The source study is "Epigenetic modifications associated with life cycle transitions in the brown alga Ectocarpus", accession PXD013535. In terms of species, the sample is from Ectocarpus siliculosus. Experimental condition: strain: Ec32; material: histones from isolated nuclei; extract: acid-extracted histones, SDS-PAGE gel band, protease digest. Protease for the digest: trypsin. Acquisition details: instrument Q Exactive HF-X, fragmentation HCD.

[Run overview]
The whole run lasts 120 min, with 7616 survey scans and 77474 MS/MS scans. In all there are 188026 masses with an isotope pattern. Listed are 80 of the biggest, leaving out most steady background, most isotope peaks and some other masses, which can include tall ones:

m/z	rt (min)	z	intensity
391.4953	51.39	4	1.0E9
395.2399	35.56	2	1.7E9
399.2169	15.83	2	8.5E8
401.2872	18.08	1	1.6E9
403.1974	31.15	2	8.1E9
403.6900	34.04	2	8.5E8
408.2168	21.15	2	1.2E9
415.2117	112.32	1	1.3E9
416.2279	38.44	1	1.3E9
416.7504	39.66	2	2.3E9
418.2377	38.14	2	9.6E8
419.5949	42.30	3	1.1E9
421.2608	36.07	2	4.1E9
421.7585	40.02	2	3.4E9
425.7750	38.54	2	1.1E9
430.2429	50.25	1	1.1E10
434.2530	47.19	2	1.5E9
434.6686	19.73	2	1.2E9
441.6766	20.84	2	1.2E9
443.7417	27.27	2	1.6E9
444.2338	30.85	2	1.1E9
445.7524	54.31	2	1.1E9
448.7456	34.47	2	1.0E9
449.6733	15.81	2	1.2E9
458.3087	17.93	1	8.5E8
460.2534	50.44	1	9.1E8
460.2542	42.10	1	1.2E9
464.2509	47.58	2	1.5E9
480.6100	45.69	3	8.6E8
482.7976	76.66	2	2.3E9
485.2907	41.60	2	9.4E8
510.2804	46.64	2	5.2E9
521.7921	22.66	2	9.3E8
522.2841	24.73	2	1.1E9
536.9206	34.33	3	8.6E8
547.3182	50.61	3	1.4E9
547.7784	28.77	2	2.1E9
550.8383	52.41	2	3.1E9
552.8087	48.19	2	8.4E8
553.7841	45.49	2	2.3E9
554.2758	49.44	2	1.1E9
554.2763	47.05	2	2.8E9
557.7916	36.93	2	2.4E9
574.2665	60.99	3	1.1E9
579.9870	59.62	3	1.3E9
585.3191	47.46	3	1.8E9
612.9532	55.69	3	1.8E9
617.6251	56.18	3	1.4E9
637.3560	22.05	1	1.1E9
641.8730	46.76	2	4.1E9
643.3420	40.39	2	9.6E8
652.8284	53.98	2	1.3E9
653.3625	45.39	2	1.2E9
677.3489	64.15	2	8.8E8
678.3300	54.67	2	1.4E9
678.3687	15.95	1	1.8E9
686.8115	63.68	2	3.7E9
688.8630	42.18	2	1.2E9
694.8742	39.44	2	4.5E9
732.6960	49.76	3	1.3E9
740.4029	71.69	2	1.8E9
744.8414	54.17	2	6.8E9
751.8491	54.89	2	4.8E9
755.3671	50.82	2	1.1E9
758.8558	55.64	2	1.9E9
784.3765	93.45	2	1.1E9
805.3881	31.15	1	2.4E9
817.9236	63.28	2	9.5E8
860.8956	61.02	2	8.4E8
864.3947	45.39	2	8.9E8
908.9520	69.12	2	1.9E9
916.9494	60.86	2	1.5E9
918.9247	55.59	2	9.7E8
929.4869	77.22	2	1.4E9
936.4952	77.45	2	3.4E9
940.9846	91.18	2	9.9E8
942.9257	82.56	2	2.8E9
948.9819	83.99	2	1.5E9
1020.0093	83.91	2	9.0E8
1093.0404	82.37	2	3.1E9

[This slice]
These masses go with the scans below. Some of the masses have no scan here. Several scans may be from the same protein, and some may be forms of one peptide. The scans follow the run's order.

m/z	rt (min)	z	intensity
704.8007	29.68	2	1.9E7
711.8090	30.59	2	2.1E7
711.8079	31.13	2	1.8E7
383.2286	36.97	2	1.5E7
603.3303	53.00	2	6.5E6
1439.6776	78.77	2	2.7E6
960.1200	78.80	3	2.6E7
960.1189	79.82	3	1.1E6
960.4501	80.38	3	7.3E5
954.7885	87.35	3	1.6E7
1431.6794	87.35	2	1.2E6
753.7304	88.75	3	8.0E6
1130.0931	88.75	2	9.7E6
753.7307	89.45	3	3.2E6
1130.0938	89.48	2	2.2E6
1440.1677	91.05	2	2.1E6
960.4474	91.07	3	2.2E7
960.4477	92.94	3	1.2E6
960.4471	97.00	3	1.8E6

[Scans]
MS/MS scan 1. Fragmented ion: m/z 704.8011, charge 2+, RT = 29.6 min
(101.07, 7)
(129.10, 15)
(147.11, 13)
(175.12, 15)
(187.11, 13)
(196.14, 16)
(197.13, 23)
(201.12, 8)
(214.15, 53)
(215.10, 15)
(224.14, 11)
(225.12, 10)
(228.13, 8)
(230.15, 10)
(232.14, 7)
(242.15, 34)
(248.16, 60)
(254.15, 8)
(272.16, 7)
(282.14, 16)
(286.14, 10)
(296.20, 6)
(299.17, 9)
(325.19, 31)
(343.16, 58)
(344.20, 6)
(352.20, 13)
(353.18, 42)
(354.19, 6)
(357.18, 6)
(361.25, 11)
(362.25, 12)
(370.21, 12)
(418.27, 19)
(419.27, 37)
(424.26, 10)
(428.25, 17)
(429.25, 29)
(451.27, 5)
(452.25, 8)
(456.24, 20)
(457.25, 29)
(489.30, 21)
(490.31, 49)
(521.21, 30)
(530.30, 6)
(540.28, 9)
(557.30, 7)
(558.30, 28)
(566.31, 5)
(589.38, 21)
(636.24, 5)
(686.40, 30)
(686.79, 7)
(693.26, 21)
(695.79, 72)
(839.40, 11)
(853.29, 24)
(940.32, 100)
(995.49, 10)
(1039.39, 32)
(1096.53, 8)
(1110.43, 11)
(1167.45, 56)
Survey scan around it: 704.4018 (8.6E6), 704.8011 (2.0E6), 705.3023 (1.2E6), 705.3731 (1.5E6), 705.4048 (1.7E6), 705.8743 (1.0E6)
Ranking:
1. QLGAVSC[Carbamidomethyl]GDGC[Carbamidomethyl]ER [almost certain, 99%]
Protein: Asn/thr-rich large protein family protein (Esi_0024_0055, D8LJ44)
Fragment annotation: 175.12: y1 | 521.21: y4 | 636.24: y5 | 693.26: y6 | 853.29: y7 | 940.32: y8 | 1039.39: y9 | 1110.43: y10 | 1167.45: y11 | 242.15: b2 | 299.17: b3 | 370.21: b4 | 224.14: b2-18 | 225.12: b2-17 | 282.14: b3-17 | 352.20: b4-18 | 353.18: b4-17 | 451.27: b5-18 | 452.25: b5-17 | 101.07: a1 | 214.15: a2 | 695.79: precursor-18^2+ | 187.11: int. VS | 228.13: int. GAV

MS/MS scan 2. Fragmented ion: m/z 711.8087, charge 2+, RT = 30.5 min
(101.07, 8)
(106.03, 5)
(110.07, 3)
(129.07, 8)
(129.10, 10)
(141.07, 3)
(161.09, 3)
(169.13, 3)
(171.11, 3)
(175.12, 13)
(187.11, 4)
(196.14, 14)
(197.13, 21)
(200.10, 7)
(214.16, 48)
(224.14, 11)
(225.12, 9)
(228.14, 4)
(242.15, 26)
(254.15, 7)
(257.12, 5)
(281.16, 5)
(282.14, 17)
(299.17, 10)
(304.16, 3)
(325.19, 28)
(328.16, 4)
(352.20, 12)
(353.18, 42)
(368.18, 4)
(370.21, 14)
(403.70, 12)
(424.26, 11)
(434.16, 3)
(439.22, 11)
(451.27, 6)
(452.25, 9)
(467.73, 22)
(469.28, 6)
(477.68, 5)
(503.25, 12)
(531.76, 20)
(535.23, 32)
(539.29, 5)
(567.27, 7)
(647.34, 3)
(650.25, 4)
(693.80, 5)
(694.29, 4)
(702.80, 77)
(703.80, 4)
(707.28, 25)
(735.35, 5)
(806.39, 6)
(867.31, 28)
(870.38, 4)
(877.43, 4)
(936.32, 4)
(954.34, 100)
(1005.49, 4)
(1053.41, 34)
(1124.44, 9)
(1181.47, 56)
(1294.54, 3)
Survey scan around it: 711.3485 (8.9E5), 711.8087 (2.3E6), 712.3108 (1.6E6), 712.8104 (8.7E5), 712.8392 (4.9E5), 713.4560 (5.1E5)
Compared with scan 1, this peptide measures about 14.02 Da heavier. Shared peaks include scan 1's b2, b3, b4 and y1. Moved by the same mass: that scan's y4 to 535.23, y5 to 650.25, y6 to 707.28, y7 to 867.31, y8 to 954.34.
Ranking:
1. QLGAVSC[Carbamidomethyl]GDGC[Propionamide]ER [more likely than not, 75%]
Protein: Asn/thr-rich large protein family protein (Esi_0024_0055, D8LJ44), if the peptide is right
Fragment annotation: 175.12: y1 | 304.16: y2 | 535.23: y4 | 650.25: y5 | 707.28: y6 | 867.31: y7 | 434.16: y7^2+ | 954.34: y8 | 477.68: y8^2+ | 1053.41: y9 | 1124.44: y10 | 1181.47: y11 | 242.15: b2 | 299.17: b3 | 370.21: b4 | 936.32: y8-18 | 224.14: b2-18 | 225.12: b2-17 | 281.16: b3-18 | 282.14: b3-17 | 352.20: b4-18 | 353.18: b4-17 | 451.27: b5-18 | 452.25: b5-17 | 539.29: b6-17 | 870.38: b9-18 | 101.07: a1 | 214.16: a2 | 702.80: precursor-18^2+ | 129.07: int. GA | 171.11: int. LG | 187.11: int. VS | 228.14: int. GAV

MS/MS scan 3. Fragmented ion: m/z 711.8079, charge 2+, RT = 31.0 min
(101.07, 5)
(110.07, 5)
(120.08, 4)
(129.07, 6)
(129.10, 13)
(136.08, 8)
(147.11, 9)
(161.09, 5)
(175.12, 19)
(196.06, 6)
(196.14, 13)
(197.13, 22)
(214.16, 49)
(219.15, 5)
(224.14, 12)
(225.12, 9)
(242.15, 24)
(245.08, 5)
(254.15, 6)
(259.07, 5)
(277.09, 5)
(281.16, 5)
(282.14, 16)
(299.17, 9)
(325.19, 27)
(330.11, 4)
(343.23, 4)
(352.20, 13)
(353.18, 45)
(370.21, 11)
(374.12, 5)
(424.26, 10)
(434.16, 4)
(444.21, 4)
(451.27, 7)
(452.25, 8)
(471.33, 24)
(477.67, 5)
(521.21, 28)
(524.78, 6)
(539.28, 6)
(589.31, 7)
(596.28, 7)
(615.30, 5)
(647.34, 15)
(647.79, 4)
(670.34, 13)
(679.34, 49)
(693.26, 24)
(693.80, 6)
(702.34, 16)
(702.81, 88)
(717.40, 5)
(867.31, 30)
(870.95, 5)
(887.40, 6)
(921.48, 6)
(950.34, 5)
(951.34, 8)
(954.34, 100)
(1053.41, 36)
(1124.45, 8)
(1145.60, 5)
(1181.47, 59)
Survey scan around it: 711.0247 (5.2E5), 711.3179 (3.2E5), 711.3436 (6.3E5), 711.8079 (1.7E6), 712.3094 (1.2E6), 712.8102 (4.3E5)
Relative to scan 1, the neutral mass is about 14.01 Da heavier. Recurring here: scan 1's b2, b3, b4, y1, y4 and y6. Moved by the same mass: that scan's y7 to 867.31, y8 to 954.34, y9 to 1053.41, y10 to 1124.45, y11 to 1181.47.
Ranking:
1. QLGAVSC[Propionamide]GDGC[Carbamidomethyl]ER [highly likely, 90%]
Protein: Asn/thr-rich large protein family protein (Esi_0024_0055, D8LJ44)
Fragment annotation: 175.12: y1 | 521.21: y4 | 693.26: y6 | 867.31: y7 | 434.16: y7^2+ | 954.34: y8 | 477.67: y8^2+ | 1053.41: y9 | 1124.45: y10 | 1181.47: y11 | 242.15: b2 | 299.17: b3 | 370.21: b4 | 224.14: b2-18 | 225.12: b2-17 | 281.16: b3-18 | 282.14: b3-17 | 352.20: b4-18 | 353.18: b4-17 | 451.27: b5-18 | 452.25: b5-17 | 539.28: b6-17 | 101.07: a1 | 214.16: a2 | 702.81: precursor-18^2+ | 129.07: int. GA

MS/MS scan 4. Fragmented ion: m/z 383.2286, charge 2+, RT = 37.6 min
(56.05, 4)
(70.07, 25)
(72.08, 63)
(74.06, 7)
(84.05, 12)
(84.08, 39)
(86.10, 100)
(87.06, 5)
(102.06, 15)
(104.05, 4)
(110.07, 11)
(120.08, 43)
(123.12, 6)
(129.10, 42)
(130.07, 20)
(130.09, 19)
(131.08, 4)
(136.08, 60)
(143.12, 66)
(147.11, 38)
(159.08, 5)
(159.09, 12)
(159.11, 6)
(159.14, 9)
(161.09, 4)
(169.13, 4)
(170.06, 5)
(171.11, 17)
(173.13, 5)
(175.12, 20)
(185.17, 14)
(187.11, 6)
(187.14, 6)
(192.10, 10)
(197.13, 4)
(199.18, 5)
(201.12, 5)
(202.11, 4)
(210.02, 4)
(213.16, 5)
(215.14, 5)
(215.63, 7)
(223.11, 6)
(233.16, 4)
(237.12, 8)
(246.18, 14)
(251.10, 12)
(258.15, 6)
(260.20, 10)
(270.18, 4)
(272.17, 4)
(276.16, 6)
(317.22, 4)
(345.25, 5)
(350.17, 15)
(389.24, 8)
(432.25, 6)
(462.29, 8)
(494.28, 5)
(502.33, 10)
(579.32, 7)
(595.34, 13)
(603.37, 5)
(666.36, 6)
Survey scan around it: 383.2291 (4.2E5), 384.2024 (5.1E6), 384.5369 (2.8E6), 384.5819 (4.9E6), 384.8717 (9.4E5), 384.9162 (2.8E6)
Ranking:
1. GLSYVVK [about even, 60%]
Protein: Asn/thr-rich large protein family protein (Esi_0024_0055, D8LJ44), if the peptide is right
Fragment annotation: 147.11: y1 | 246.18: y2 | 345.25: y3 | 595.34: y5 | 171.11: b2 | 258.15: b3 | 129.10: y1-18 | 130.09: y1-17 | 143.12: a2 | 173.13: int. LS-28 | 201.12: int. LS | 223.11: int. SY-28 | 251.10: int. SY | 350.17: int. SYV | 72.08: V immonium | 84.08: K-17 immonium | 86.10: L/I immonium | 136.08: Y immonium

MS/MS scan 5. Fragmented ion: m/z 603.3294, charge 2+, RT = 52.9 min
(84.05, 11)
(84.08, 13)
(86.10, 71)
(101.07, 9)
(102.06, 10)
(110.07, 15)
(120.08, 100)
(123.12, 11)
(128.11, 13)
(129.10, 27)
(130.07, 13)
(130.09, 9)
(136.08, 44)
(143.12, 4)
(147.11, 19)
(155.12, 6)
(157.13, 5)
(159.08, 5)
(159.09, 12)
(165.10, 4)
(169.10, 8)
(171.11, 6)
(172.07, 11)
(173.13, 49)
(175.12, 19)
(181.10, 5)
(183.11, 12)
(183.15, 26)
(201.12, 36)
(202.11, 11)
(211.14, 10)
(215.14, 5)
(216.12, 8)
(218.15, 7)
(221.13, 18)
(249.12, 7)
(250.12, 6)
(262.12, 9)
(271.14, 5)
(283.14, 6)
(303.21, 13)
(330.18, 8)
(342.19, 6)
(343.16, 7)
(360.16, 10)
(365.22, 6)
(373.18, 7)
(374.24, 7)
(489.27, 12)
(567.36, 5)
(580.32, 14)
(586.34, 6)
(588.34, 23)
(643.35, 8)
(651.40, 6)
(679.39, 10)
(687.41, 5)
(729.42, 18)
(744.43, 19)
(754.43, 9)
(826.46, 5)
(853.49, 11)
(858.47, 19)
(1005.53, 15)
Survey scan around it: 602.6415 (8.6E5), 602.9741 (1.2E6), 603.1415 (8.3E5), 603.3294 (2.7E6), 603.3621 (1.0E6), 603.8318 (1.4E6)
Ranking:
1. VTFNGVVDQVK [almost certain, 99%]
Protein: Asn/thr-rich large protein family protein (Esi_0024_0055, D8LJ44)
Fragment annotation: 147.11: y1 | 374.24: y3 | 489.27: y4 | 588.34: y5 | 687.41: y6 | 744.43: y7 | 858.47: y8 | 1005.53: y9 | 201.12: b2 | 129.10: y1-18 | 130.09: y1-17 | 183.11: b2-18 | 330.18: b3-18 | 173.13: a2 | 271.14: int. NGV | 343.16: int. VDQ | 84.05: Q-17 immonium | 84.08: K-17 immonium | 101.07: Q immonium | 120.08: F immonium

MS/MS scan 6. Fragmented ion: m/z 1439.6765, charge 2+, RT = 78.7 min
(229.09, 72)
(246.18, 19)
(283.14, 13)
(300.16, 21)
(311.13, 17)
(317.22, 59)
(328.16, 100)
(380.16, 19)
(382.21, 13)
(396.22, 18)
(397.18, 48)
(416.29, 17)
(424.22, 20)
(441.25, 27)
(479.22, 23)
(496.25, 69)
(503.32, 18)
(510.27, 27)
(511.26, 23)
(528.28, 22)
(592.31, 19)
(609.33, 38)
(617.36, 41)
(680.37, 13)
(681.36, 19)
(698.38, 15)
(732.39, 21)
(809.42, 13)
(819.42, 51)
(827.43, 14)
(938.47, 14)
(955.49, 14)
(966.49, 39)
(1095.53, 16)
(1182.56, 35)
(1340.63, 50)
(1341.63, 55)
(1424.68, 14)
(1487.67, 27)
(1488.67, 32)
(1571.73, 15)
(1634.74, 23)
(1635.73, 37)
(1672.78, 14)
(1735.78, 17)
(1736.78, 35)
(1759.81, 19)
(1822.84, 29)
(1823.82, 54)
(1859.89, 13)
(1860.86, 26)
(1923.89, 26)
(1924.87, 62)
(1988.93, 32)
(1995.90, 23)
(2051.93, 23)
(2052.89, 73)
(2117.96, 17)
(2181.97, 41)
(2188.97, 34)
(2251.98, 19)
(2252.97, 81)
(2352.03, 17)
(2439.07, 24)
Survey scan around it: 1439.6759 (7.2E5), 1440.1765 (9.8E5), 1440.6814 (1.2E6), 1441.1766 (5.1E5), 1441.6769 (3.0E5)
Ranking:
1. NGGVLSVAEGATSTFM[Oxidation]GTSEFSDNSVAVK [almost certain, 99%]
Protein: Asn/thr-rich large protein family protein (Esi_0024_0055, D8LJ44)
Fragment annotation: 246.18: y2 | 317.22: y3 | 416.29: y4 | 503.32: y5 | 617.36: y6 | 732.39: y7 | 819.42: y8 | 966.49: y9 | 1095.53: y10 | 1182.56: y11 | 1340.63: y13 | 1487.67: y14 | 1634.74: y15 | 1735.78: y16 | 2051.93: y20 | 2251.98: y22 | 229.09: b3 | 328.16: b4 | 441.25: b5 | 528.28: b6 | 698.38: b8 | 827.43: b9 | 955.49: b11 | 311.13: b4-17 | 424.22: b5-17 | 510.27: b6-18 | 609.33: b7-18 | 680.37: b8-18 | 681.36: b8-17 | 809.42: b9-18 | 300.16: a4 | 1341.63: y13 isotope | 1488.67: y14 isotope | 1635.73: y15 isotope | 1736.78: y16 isotope

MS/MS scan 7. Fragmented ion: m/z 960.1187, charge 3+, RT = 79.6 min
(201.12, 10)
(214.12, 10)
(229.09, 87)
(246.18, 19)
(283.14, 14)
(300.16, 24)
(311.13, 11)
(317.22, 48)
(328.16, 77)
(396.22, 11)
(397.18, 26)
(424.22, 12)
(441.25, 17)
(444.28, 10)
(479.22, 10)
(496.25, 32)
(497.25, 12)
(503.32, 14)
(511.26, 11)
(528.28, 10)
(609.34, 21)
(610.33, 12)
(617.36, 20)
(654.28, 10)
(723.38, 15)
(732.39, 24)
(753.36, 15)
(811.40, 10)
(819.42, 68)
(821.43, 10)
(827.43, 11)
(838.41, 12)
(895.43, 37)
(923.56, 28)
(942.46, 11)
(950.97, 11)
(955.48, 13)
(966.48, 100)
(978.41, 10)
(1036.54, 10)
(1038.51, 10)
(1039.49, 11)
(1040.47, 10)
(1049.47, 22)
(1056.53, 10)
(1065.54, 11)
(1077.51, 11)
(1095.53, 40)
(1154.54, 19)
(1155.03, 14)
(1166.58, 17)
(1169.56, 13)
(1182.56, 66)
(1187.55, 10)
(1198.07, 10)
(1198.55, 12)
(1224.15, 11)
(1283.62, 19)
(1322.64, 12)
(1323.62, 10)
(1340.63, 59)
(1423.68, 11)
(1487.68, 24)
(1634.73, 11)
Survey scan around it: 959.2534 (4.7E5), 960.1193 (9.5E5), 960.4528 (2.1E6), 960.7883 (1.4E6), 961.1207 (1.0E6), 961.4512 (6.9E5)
The same neutral mass as scan 6, at another charge. Recurring here: that scan's y7, y8, y9, y10, y11, y13, y14 and y15.
Ranking:
1. NGGVLSVAEGATSTFM[Oxidation]GTSEFSDNSVAVK [almost certain, 99%]
Protein: Asn/thr-rich large protein family protein (Esi_0024_0055, D8LJ44)
Fragment annotation: 246.18: y2 | 317.22: y3 | 503.32: y5 | 617.36: y6 | 732.39: y7 | 819.42: y8 | 966.48: y9 | 1095.53: y10 | 1182.56: y11 | 1283.62: y12 | 1340.63: y13 | 1487.68: y14 | 1634.73: y15 | 229.09: b3 | 328.16: b4 | 441.25: b5 | 528.28: b6 | 827.43: b9 | 955.48: b11 | 1056.53: b12 | 1077.51: y10-18 | 1322.64: y13-18 | 1323.62: y13-17 | 311.13: b4-17 | 424.22: b5-17 | 511.26: b6-17 | 609.34: b7-18 | 610.33: b7-17 | 1038.51: b12-18 | 1039.49: b12-17 | 300.16: a4 | 201.12: int. LS | 214.12: int. GGV

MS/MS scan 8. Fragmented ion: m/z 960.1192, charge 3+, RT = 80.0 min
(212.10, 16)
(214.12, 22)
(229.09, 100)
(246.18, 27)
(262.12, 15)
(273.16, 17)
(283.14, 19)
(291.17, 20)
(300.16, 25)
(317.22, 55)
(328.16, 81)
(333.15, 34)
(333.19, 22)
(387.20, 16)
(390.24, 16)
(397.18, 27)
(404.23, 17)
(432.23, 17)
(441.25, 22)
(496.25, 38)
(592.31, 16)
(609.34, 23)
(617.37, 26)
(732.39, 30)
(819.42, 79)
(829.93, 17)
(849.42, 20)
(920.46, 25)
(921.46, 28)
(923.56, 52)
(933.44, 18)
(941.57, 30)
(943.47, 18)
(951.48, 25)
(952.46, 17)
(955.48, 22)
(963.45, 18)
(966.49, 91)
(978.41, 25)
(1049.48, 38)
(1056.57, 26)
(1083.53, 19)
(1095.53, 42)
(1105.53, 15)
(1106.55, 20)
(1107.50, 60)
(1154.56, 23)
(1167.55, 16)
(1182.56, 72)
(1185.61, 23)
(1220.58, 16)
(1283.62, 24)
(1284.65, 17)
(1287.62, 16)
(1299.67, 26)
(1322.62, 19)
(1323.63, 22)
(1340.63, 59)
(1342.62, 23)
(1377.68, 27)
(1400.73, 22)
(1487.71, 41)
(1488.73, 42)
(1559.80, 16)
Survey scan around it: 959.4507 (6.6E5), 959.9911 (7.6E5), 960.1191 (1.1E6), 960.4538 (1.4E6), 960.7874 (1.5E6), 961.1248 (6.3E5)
Same precursor as scan 7 and at about the same time. Recurring here: that scan's y6, y7, y8, y9, y10, y11, y12 and y13.
Ranking:
1. NGGVLSVAEGATSTFM[Oxidation]GTSEFSDNSVAVK [almost certain, 99%]
Protein: Asn/thr-rich large protein family protein (Esi_0024_0055, D8LJ44)
Fragment annotation: 246.18: y2 | 317.22: y3 | 617.37: y6 | 732.39: y7 | 819.42: y8 | 966.49: y9 | 1095.53: y10 | 1182.56: y11 | 1283.62: y12 | 1340.63: y13 | 229.09: b3 | 328.16: b4 | 441.25: b5 | 955.48: b11 | 1322.62: y13-18 | 609.34: b7-18 | 300.16: a4 | 214.12: int. GGV | 1323.63: y13-18 isotope

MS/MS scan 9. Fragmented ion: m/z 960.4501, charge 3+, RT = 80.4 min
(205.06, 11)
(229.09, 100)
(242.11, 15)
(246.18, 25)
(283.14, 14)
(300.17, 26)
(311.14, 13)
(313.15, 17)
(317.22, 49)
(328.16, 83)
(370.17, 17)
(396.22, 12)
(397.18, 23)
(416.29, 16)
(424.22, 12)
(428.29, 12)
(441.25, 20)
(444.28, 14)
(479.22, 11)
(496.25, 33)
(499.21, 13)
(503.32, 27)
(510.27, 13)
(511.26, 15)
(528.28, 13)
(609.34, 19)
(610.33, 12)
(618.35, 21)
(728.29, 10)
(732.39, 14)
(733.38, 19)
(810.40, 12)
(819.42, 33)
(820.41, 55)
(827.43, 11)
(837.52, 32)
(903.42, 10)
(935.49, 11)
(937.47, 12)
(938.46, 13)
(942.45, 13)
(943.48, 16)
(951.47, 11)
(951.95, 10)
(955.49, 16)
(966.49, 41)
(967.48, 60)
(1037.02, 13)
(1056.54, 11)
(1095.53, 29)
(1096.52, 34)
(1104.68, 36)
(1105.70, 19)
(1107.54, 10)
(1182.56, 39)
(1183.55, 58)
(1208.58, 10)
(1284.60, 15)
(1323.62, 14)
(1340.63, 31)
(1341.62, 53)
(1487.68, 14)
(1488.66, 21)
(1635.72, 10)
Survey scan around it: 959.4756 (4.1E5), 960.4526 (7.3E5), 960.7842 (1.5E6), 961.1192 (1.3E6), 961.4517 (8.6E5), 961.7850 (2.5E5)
Compared with scan 6, this peptide measures about 0.99 Da heavier. The peaks in common include scan 6's b5, b6, b9, b11, y2, y3, y4 and y5. Moved by the same mass: that scan's y6 to 618.35, y7 to 733.38, y8 to 820.41, y9 to 967.48, y10 to 1096.52.
Ranking:
1. NGGVLSVAEGATSTFM[Oxidation]GTSEFSDN[Deamidated]SVAVK [almost certain, 98%]
Protein: Asn/thr-rich large protein family protein (Esi_0024_0055, D8LJ44)
Fragment annotation: 246.18: y2 | 317.22: y3 | 416.29: y4 | 503.32: y5 | 618.35: y6 | 733.38: y7 | 820.41: y8 | 967.48: y9 | 1096.52: y10 | 1183.55: y11 | 1284.60: y12 | 1341.62: y13 | 1488.66: y14 | 1635.72: y15 | 229.09: b3 | 328.16: b4 | 441.25: b5 | 528.28: b6 | 827.43: b9 | 955.49: b11 | 1056.54: b12 | 1323.62: y13-18 | 903.42: y17-18^2+ | 311.14: b4-17 | 424.22: b5-17 | 510.27: b6-18 | 511.26: b6-17 | 609.34: b7-18 | 810.40: b9-17 | 937.47: b11-18 | 938.46: b11-17 | 300.17: a4 | 205.06: int. M[Oxidation]G

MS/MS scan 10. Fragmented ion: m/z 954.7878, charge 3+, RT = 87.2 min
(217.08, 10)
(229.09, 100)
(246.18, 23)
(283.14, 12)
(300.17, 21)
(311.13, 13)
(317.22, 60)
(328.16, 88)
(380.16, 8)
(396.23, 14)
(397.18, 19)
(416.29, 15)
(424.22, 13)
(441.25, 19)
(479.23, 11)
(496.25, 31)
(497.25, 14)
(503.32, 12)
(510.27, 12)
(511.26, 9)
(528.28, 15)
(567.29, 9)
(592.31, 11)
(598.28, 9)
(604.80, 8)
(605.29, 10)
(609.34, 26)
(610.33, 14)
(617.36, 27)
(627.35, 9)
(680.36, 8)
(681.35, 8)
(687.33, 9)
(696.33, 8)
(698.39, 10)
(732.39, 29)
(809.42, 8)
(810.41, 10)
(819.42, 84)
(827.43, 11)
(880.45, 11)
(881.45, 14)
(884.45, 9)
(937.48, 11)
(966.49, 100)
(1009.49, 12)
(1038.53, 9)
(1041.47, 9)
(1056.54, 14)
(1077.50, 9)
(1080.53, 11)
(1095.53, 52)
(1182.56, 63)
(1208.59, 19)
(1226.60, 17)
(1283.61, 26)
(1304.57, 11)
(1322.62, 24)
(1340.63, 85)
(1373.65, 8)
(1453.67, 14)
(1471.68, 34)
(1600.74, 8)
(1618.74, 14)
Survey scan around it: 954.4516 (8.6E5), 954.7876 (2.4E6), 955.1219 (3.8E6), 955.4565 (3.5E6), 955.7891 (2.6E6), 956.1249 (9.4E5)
Against scan 7, this peptide measures about 15.99 Da lighter. Shared peaks include scan 7's y6, y7, y8, y9, y10, y11, y12 and y13. Shifted by that mass: scan 7's y14 to 1471.68, y15 to 1618.74.
Ranking:
1. NGGVLSVAEGATSTFMGTSEFSDNSVAVK [almost certain, 99%]
Protein: Asn/thr-rich large protein family protein (Esi_0024_0055, D8LJ44)
Fragment annotation: 246.18: y2 | 317.22: y3 | 416.29: y4 | 503.32: y5 | 617.36: y6 | 732.39: y7 | 819.42: y8 | 966.49: y9 | 1095.53: y10 | 1182.56: y11 | 1283.61: y12 | 1340.63: y13 | 1471.68: y14 | 1618.74: y15 | 229.09: b3 | 328.16: b4 | 441.25: b5 | 528.28: b6 | 627.35: b7 | 698.39: b8 | 827.43: b9 | 884.45: b10 | 1056.54: b12 | 1322.62: y13-18 | 1453.67: y14-18 | 1600.74: y15-18 | 311.13: b4-17 | 424.22: b5-17 | 510.27: b6-18 | 609.34: b7-18 | 809.42: b9-18 | 1038.53: b12-18 | 1226.60: b14-18 | 300.17: a4 | 217.08: int. SE

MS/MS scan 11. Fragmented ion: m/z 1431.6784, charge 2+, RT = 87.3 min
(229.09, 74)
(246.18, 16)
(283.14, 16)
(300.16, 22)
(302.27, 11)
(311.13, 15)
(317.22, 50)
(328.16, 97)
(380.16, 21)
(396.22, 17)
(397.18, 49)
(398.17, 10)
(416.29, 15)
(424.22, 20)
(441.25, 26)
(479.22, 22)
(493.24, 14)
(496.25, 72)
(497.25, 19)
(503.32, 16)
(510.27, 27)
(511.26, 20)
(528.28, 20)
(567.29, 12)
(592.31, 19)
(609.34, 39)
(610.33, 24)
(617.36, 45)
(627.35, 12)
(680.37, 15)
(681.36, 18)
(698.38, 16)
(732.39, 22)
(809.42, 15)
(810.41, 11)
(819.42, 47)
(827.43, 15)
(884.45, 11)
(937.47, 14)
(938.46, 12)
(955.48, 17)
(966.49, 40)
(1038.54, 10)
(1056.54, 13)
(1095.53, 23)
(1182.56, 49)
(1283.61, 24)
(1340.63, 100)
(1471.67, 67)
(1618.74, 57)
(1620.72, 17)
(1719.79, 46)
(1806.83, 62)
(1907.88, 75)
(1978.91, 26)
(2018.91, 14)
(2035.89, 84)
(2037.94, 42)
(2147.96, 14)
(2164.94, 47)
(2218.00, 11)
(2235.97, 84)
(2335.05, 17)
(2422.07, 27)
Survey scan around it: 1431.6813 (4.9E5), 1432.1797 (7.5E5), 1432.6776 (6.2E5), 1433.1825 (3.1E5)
The same neutral mass as scan 10, at another charge and at about the same time. The peaks in common include scan 10's y8, y9, y10, y11, y12, y13, y14 and y15.
Ranking:
1. NGGVLSVAEGATSTFMGTSEFSDNSVAVK [almost certain, 99%]
Protein: Asn/thr-rich large protein family protein (Esi_0024_0055, D8LJ44)
Fragment annotation: 246.18: y2 | 317.22: y3 | 416.29: y4 | 503.32: y5 | 617.36: y6 | 732.39: y7 | 819.42: y8 | 966.49: y9 | 1095.53: y10 | 1182.56: y11 | 1283.61: y12 | 1340.63: y13 | 1471.67: y14 | 1618.74: y15 | 1719.79: y16 | 1806.83: y17 | 1907.88: y18 | 1978.91: y19 | 229.09: b3 | 328.16: b4 | 441.25: b5 | 528.28: b6 | 627.35: b7 | 698.38: b8 | 827.43: b9 | 884.45: b10 | 955.48: b11 | 1056.54: b12 | 2018.91: y20-17 | 2147.96: y21-17 | 2218.00: y22-18 | 311.13: b4-17 | 424.22: b5-17 | 510.27: b6-18 | 511.26: b6-17 | 609.34: b7-18 | 680.37: b8-18 | 681.36: b8-17 | 809.42: b9-18 | 937.47: b11-18 | 938.46: b11-17 | 300.16: a4

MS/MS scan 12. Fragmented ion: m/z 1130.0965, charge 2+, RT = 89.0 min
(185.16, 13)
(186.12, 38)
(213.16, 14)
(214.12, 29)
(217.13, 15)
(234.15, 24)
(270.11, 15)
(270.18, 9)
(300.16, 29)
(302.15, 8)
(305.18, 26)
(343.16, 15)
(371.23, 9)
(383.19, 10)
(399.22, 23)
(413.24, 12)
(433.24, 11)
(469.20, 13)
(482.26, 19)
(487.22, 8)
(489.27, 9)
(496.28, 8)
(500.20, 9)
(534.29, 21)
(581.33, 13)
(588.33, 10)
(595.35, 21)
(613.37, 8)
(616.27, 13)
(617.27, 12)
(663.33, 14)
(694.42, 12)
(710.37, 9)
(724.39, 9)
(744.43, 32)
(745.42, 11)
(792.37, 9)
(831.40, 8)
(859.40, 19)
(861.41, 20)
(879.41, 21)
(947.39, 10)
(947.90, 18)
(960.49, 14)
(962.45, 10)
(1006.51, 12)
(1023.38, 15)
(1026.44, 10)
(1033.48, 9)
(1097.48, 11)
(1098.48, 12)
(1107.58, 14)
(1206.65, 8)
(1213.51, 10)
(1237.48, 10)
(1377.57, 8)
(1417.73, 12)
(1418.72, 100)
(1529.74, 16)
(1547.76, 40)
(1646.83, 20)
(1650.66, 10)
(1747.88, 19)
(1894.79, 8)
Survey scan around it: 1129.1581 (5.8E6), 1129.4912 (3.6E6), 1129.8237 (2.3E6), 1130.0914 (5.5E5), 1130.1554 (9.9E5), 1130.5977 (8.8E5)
Against scan 5, this peptide measures about 1053.53 Da heavier. Recurring here: scan 5's y4, y5 and y7.
Ranking:
1. VLGELTVEPDVTFN[Deamidated]GVVDQVK [highly likely, 95%]
Protein: Asn/thr-rich large protein family protein (Esi_0024_0055, D8LJ44)
Fragment annotation: 489.27: y4 | 588.33: y5 | 744.43: y7 | 1006.51: y9 | 1107.58: y10 | 1206.65: y11 | 1418.72: y13 | 1547.76: y14 | 1646.83: y15 | 1747.88: y16 | 213.16: b2 | 270.18: b3 | 399.22: b4 | 1529.74: y14-18 | 595.35: b6-18 | 694.42: b7-18 | 185.16: a2 | 371.23: a4 | 300.16: int. LGE | 343.16: int. VDQ

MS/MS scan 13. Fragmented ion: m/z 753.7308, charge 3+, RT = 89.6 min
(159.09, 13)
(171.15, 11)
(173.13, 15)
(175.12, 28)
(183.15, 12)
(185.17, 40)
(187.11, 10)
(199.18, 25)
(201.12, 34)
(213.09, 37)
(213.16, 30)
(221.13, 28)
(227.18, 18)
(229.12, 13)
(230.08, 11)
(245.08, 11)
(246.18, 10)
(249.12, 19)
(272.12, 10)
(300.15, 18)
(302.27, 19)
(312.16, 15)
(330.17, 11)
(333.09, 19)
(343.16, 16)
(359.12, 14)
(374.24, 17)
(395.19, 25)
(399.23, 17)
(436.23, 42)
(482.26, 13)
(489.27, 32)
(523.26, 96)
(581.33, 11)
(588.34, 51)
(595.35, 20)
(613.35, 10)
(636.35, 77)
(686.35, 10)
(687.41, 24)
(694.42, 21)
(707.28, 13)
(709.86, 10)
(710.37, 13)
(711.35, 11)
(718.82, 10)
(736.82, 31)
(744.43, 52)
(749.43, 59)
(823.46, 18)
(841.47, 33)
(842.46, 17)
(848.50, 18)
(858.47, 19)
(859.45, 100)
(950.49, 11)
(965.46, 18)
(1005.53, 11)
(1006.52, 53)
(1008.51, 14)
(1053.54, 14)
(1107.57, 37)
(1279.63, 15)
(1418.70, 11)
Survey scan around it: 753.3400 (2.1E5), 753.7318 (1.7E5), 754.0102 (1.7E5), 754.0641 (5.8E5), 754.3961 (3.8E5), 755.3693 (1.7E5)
The same neutral mass as scan 12, in a different charge state. The peaks in common include that scan's b2, b4, y4, y5, y7, y9, y10 and y13.
Ranking:
1. VLGELTVEPDVTFN[Deamidated]GVVDQVK [almost certain, 99%]
Protein: Asn/thr-rich large protein family protein (Esi_0024_0055, D8LJ44)
Fragment annotation: 246.18: y2 | 374.24: y3 | 489.27: y4 | 588.34: y5 | 687.41: y6 | 744.43: y7 | 859.45: y8 | 1006.52: y9 | 1107.57: y10 | 1418.70: y13 | 709.86: y13^2+ | 213.16: b2 | 399.23: b4 | 613.35: b6 | 841.47: b8 | 1053.54: b10 | 595.35: b6-18 | 694.42: b7-18 | 823.46: b8-18 | 185.17: a2 | 272.12: int. N[Deamidated]GV | 300.15: int. LGE | 312.16: int. PDV | 330.17: int. TVE | 343.16: int. VDQ

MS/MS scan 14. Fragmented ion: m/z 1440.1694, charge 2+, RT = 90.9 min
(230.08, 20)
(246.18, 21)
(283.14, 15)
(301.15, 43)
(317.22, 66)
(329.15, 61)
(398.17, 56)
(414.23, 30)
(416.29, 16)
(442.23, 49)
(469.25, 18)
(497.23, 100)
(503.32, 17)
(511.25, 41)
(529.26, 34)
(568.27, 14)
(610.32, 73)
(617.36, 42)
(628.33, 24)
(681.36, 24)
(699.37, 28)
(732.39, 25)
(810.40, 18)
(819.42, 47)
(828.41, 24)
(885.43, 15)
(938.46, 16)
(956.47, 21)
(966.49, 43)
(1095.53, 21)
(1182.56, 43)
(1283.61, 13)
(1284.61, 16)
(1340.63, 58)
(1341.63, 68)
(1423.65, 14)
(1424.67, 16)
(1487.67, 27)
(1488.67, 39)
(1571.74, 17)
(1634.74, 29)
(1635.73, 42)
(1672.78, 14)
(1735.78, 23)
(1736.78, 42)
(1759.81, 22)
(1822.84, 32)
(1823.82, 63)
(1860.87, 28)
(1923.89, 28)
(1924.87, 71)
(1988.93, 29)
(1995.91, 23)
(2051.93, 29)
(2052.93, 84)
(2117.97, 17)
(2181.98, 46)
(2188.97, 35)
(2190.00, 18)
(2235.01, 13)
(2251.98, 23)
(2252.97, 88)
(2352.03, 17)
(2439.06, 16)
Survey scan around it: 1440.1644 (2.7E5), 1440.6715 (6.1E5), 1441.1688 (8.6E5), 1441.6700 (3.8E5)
Same neutral mass as scan 9, in a different charge state, but 11 min later. A modification may sit on another residue here, which would move the fragments between the two sites. Shared peaks include scan 9's y2, y3, y4 and y5.
Ranking:
1. N[Deamidated]GGVLSVAEGATSTFM[Oxidation]GTSEFSDNSVAVK [almost certain, 99%]
Protein: Asn/thr-rich large protein family protein (Esi_0024_0055, D8LJ44)
Fragment annotation: 246.18: y2 | 317.22: y3 | 416.29: y4 | 503.32: y5 | 617.36: y6 | 732.39: y7 | 819.42: y8 | 966.49: y9 | 1095.53: y10 | 1182.56: y11 | 1283.61: y12 | 1340.63: y13 | 1487.67: y14 | 1634.74: y15 | 1735.78: y16 | 2051.93: y20 | 230.08: b3 | 329.15: b4 | 442.23: b5 | 529.26: b6 | 628.33: b7 | 699.37: b8 | 828.41: b9 | 885.43: b10 | 956.47: b11 | 511.25: b6-18 | 610.32: b7-18 | 681.36: b8-18 | 810.40: b9-18 | 938.46: b11-18 | 301.15: a4 | 414.23: a5 | 1284.61: y12 isotope | 1341.63: y13 isotope | 1488.67: y14 isotope | 1635.73: y15 isotope | 1736.78: y16 isotope

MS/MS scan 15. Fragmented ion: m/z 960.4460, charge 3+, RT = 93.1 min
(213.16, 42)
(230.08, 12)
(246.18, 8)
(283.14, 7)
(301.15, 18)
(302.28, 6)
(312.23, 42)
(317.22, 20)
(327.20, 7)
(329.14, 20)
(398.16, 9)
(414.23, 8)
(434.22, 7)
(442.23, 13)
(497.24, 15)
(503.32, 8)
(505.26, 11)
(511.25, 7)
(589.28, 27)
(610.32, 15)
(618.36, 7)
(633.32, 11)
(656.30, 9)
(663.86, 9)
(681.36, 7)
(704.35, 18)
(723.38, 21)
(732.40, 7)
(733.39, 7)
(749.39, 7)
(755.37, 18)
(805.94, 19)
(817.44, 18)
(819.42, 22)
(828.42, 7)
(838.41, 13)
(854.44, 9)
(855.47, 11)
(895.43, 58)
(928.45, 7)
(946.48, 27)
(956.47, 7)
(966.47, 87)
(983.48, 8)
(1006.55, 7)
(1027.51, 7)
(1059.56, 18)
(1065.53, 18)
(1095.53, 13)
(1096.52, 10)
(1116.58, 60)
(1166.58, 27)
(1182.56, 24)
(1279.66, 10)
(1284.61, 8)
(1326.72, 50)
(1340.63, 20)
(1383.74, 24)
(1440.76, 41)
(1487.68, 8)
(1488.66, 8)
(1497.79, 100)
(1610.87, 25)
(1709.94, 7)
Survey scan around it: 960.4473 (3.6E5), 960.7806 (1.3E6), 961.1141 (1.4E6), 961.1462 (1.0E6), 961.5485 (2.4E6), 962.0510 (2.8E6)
Same neutral mass as scan 14, in a different charge state, but 2 min later. The peaks in common include scan 14's y2, y3, y5, y8, y10, y11, y13 and y14.
Ranking:
1. N[Deamidated]GGVLSVAEGATSTFM[Oxidation]GTSEFSDNSVAVK [highly likely, 95%]
Protein: Asn/thr-rich large protein family protein (Esi_0024_0055, D8LJ44)
Fragment annotation: 246.18: y2 | 317.22: y3 | 503.32: y5 | 819.42: y8 | 1095.53: y10 | 1182.56: y11 | 1340.63: y13 | 1487.68: y14 | 230.08: b3 | 329.14: b4 | 442.23: b5 | 828.42: b9 | 956.47: b11 | 511.25: b6-18 | 610.32: b7-18 | 681.36: b8-18 | 301.15: a4 | 414.23: a5 | 327.20: int. GGVL

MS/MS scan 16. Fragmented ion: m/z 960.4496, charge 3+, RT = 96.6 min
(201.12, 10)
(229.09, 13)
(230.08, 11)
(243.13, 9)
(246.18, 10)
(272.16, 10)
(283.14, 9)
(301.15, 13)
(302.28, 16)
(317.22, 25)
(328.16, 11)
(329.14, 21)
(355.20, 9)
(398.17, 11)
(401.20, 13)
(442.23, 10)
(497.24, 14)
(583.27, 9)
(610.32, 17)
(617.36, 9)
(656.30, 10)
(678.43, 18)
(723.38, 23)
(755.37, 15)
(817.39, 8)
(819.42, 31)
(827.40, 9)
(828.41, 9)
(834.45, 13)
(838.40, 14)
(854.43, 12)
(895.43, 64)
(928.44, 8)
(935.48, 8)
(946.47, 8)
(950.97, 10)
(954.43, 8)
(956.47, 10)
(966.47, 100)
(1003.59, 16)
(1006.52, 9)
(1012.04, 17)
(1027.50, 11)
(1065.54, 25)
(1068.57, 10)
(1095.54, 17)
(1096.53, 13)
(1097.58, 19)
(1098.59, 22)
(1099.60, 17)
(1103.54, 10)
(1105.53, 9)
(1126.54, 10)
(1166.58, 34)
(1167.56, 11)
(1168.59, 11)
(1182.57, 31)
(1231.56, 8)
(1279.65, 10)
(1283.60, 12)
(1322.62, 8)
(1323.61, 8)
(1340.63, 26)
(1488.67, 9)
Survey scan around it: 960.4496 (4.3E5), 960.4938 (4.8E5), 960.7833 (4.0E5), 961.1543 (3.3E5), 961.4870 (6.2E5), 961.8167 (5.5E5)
Same neutral mass as scan 14, at another charge, but 6 min later. Recurring here: that scan's y2, y3, y6, y8, y10, y11, y12 and y13.
Ranking:
1. N[Deamidated]GGVLSVAEGATSTFM[Oxidation]GTSEFSDNSVAVK [highly likely, 95%]
Protein: Asn/thr-rich large protein family protein (Esi_0024_0055, D8LJ44)
Fragment annotation: 246.18: y2 | 317.22: y3 | 617.36: y6 | 819.42: y8 | 1095.54: y10 | 1182.57: y11 | 1283.60: y12 | 1340.63: y13 | 230.08: b3 | 329.14: b4 | 442.23: b5 | 828.41: b9 | 956.47: b11 | 583.27: y11-17^2+ | 1322.62: y13-18 | 1323.61: y13-17 | 610.32: b7-18 | 1126.54: b13-18 | 301.15: a4 | 954.43: precursor-18^3+

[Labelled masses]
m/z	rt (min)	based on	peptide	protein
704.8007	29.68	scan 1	QLGAVSC[Carbamidomethyl]GDGC[Carbamidomethyl]ER	Asn/thr-rich large protein family protein (D8LJ44)
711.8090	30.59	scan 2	QLGAVSC[Carbamidomethyl]GDGC[Propionamide]ER (uncertain)	Asn/thr-rich large protein family protein (D8LJ44), if the peptide is right
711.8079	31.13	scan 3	QLGAVSC[Propionamide]GDGC[Carbamidomethyl]ER	Asn/thr-rich large protein family protein (D8LJ44)
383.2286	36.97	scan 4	GLSYVVK (uncertain)	Asn/thr-rich large protein family protein (D8LJ44), if the peptide is right
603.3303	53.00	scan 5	VTFNGVVDQVK	Asn/thr-rich large protein family protein (D8LJ44)
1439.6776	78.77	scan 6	NGGVLSVAEGATSTFM[Oxidation]GTSEFSDNSVAVK	Asn/thr-rich large protein family protein (D8LJ44)
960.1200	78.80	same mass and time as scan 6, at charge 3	NGGVLSVAEGATSTFM[Oxidation]GTSEFSDNSVAVK	Asn/thr-rich large protein family protein (D8LJ44)
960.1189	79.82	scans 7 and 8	NGGVLSVAEGATSTFM[Oxidation]GTSEFSDNSVAVK	Asn/thr-rich large protein family protein (D8LJ44)
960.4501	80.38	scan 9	NGGVLSVAEGATSTFM[Oxidation]GTSEFSDN[Deamidated]SVAVK	Asn/thr-rich large protein family protein (D8LJ44)
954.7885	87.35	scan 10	NGGVLSVAEGATSTFMGTSEFSDNSVAVK	Asn/thr-rich large protein family protein (D8LJ44)
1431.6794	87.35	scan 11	NGGVLSVAEGATSTFMGTSEFSDNSVAVK	Asn/thr-rich large protein family protein (D8LJ44)
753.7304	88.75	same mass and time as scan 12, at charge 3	VLGELTVEPDVTFN[Deamidated]GVVDQVK	Asn/thr-rich large protein family protein (D8LJ44)
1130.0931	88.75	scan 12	VLGELTVEPDVTFN[Deamidated]GVVDQVK	Asn/thr-rich large protein family protein (D8LJ44)
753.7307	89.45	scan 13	VLGELTVEPDVTFN[Deamidated]GVVDQVK	Asn/thr-rich large protein family protein (D8LJ44)
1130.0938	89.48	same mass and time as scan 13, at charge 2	VLGELTVEPDVTFN[Deamidated]GVVDQVK	Asn/thr-rich large protein family protein (D8LJ44)
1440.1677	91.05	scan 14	N[Deamidated]GGVLSVAEGATSTFM[Oxidation]GTSEFSDNSVAVK	Asn/thr-rich large protein family protein (D8LJ44)
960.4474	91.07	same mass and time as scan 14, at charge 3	N[Deamidated]GGVLSVAEGATSTFM[Oxidation]GTSEFSDNSVAVK	Asn/thr-rich large protein family protein (D8LJ44)
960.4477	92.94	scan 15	N[Deamidated]GGVLSVAEGATSTFM[Oxidation]GTSEFSDNSVAVK	Asn/thr-rich large protein family protein (D8LJ44)
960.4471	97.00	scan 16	N[Deamidated]GGVLSVAEGATSTFM[Oxidation]GTSEFSDNSVAVK	Asn/thr-rich large protein family protein (D8LJ44)

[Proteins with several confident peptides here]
- Scans 1, 3, 5, 6, 7, 8, 9, 10, 11, 12, 13, 14, 15 and 16: 4 peptides of Asn/thr-rich large protein family protein (Esi_0024_0055, D8LJ44). These scans cover residues 80-142 of its 381 residues. Scans 2 and 4 may belong here too.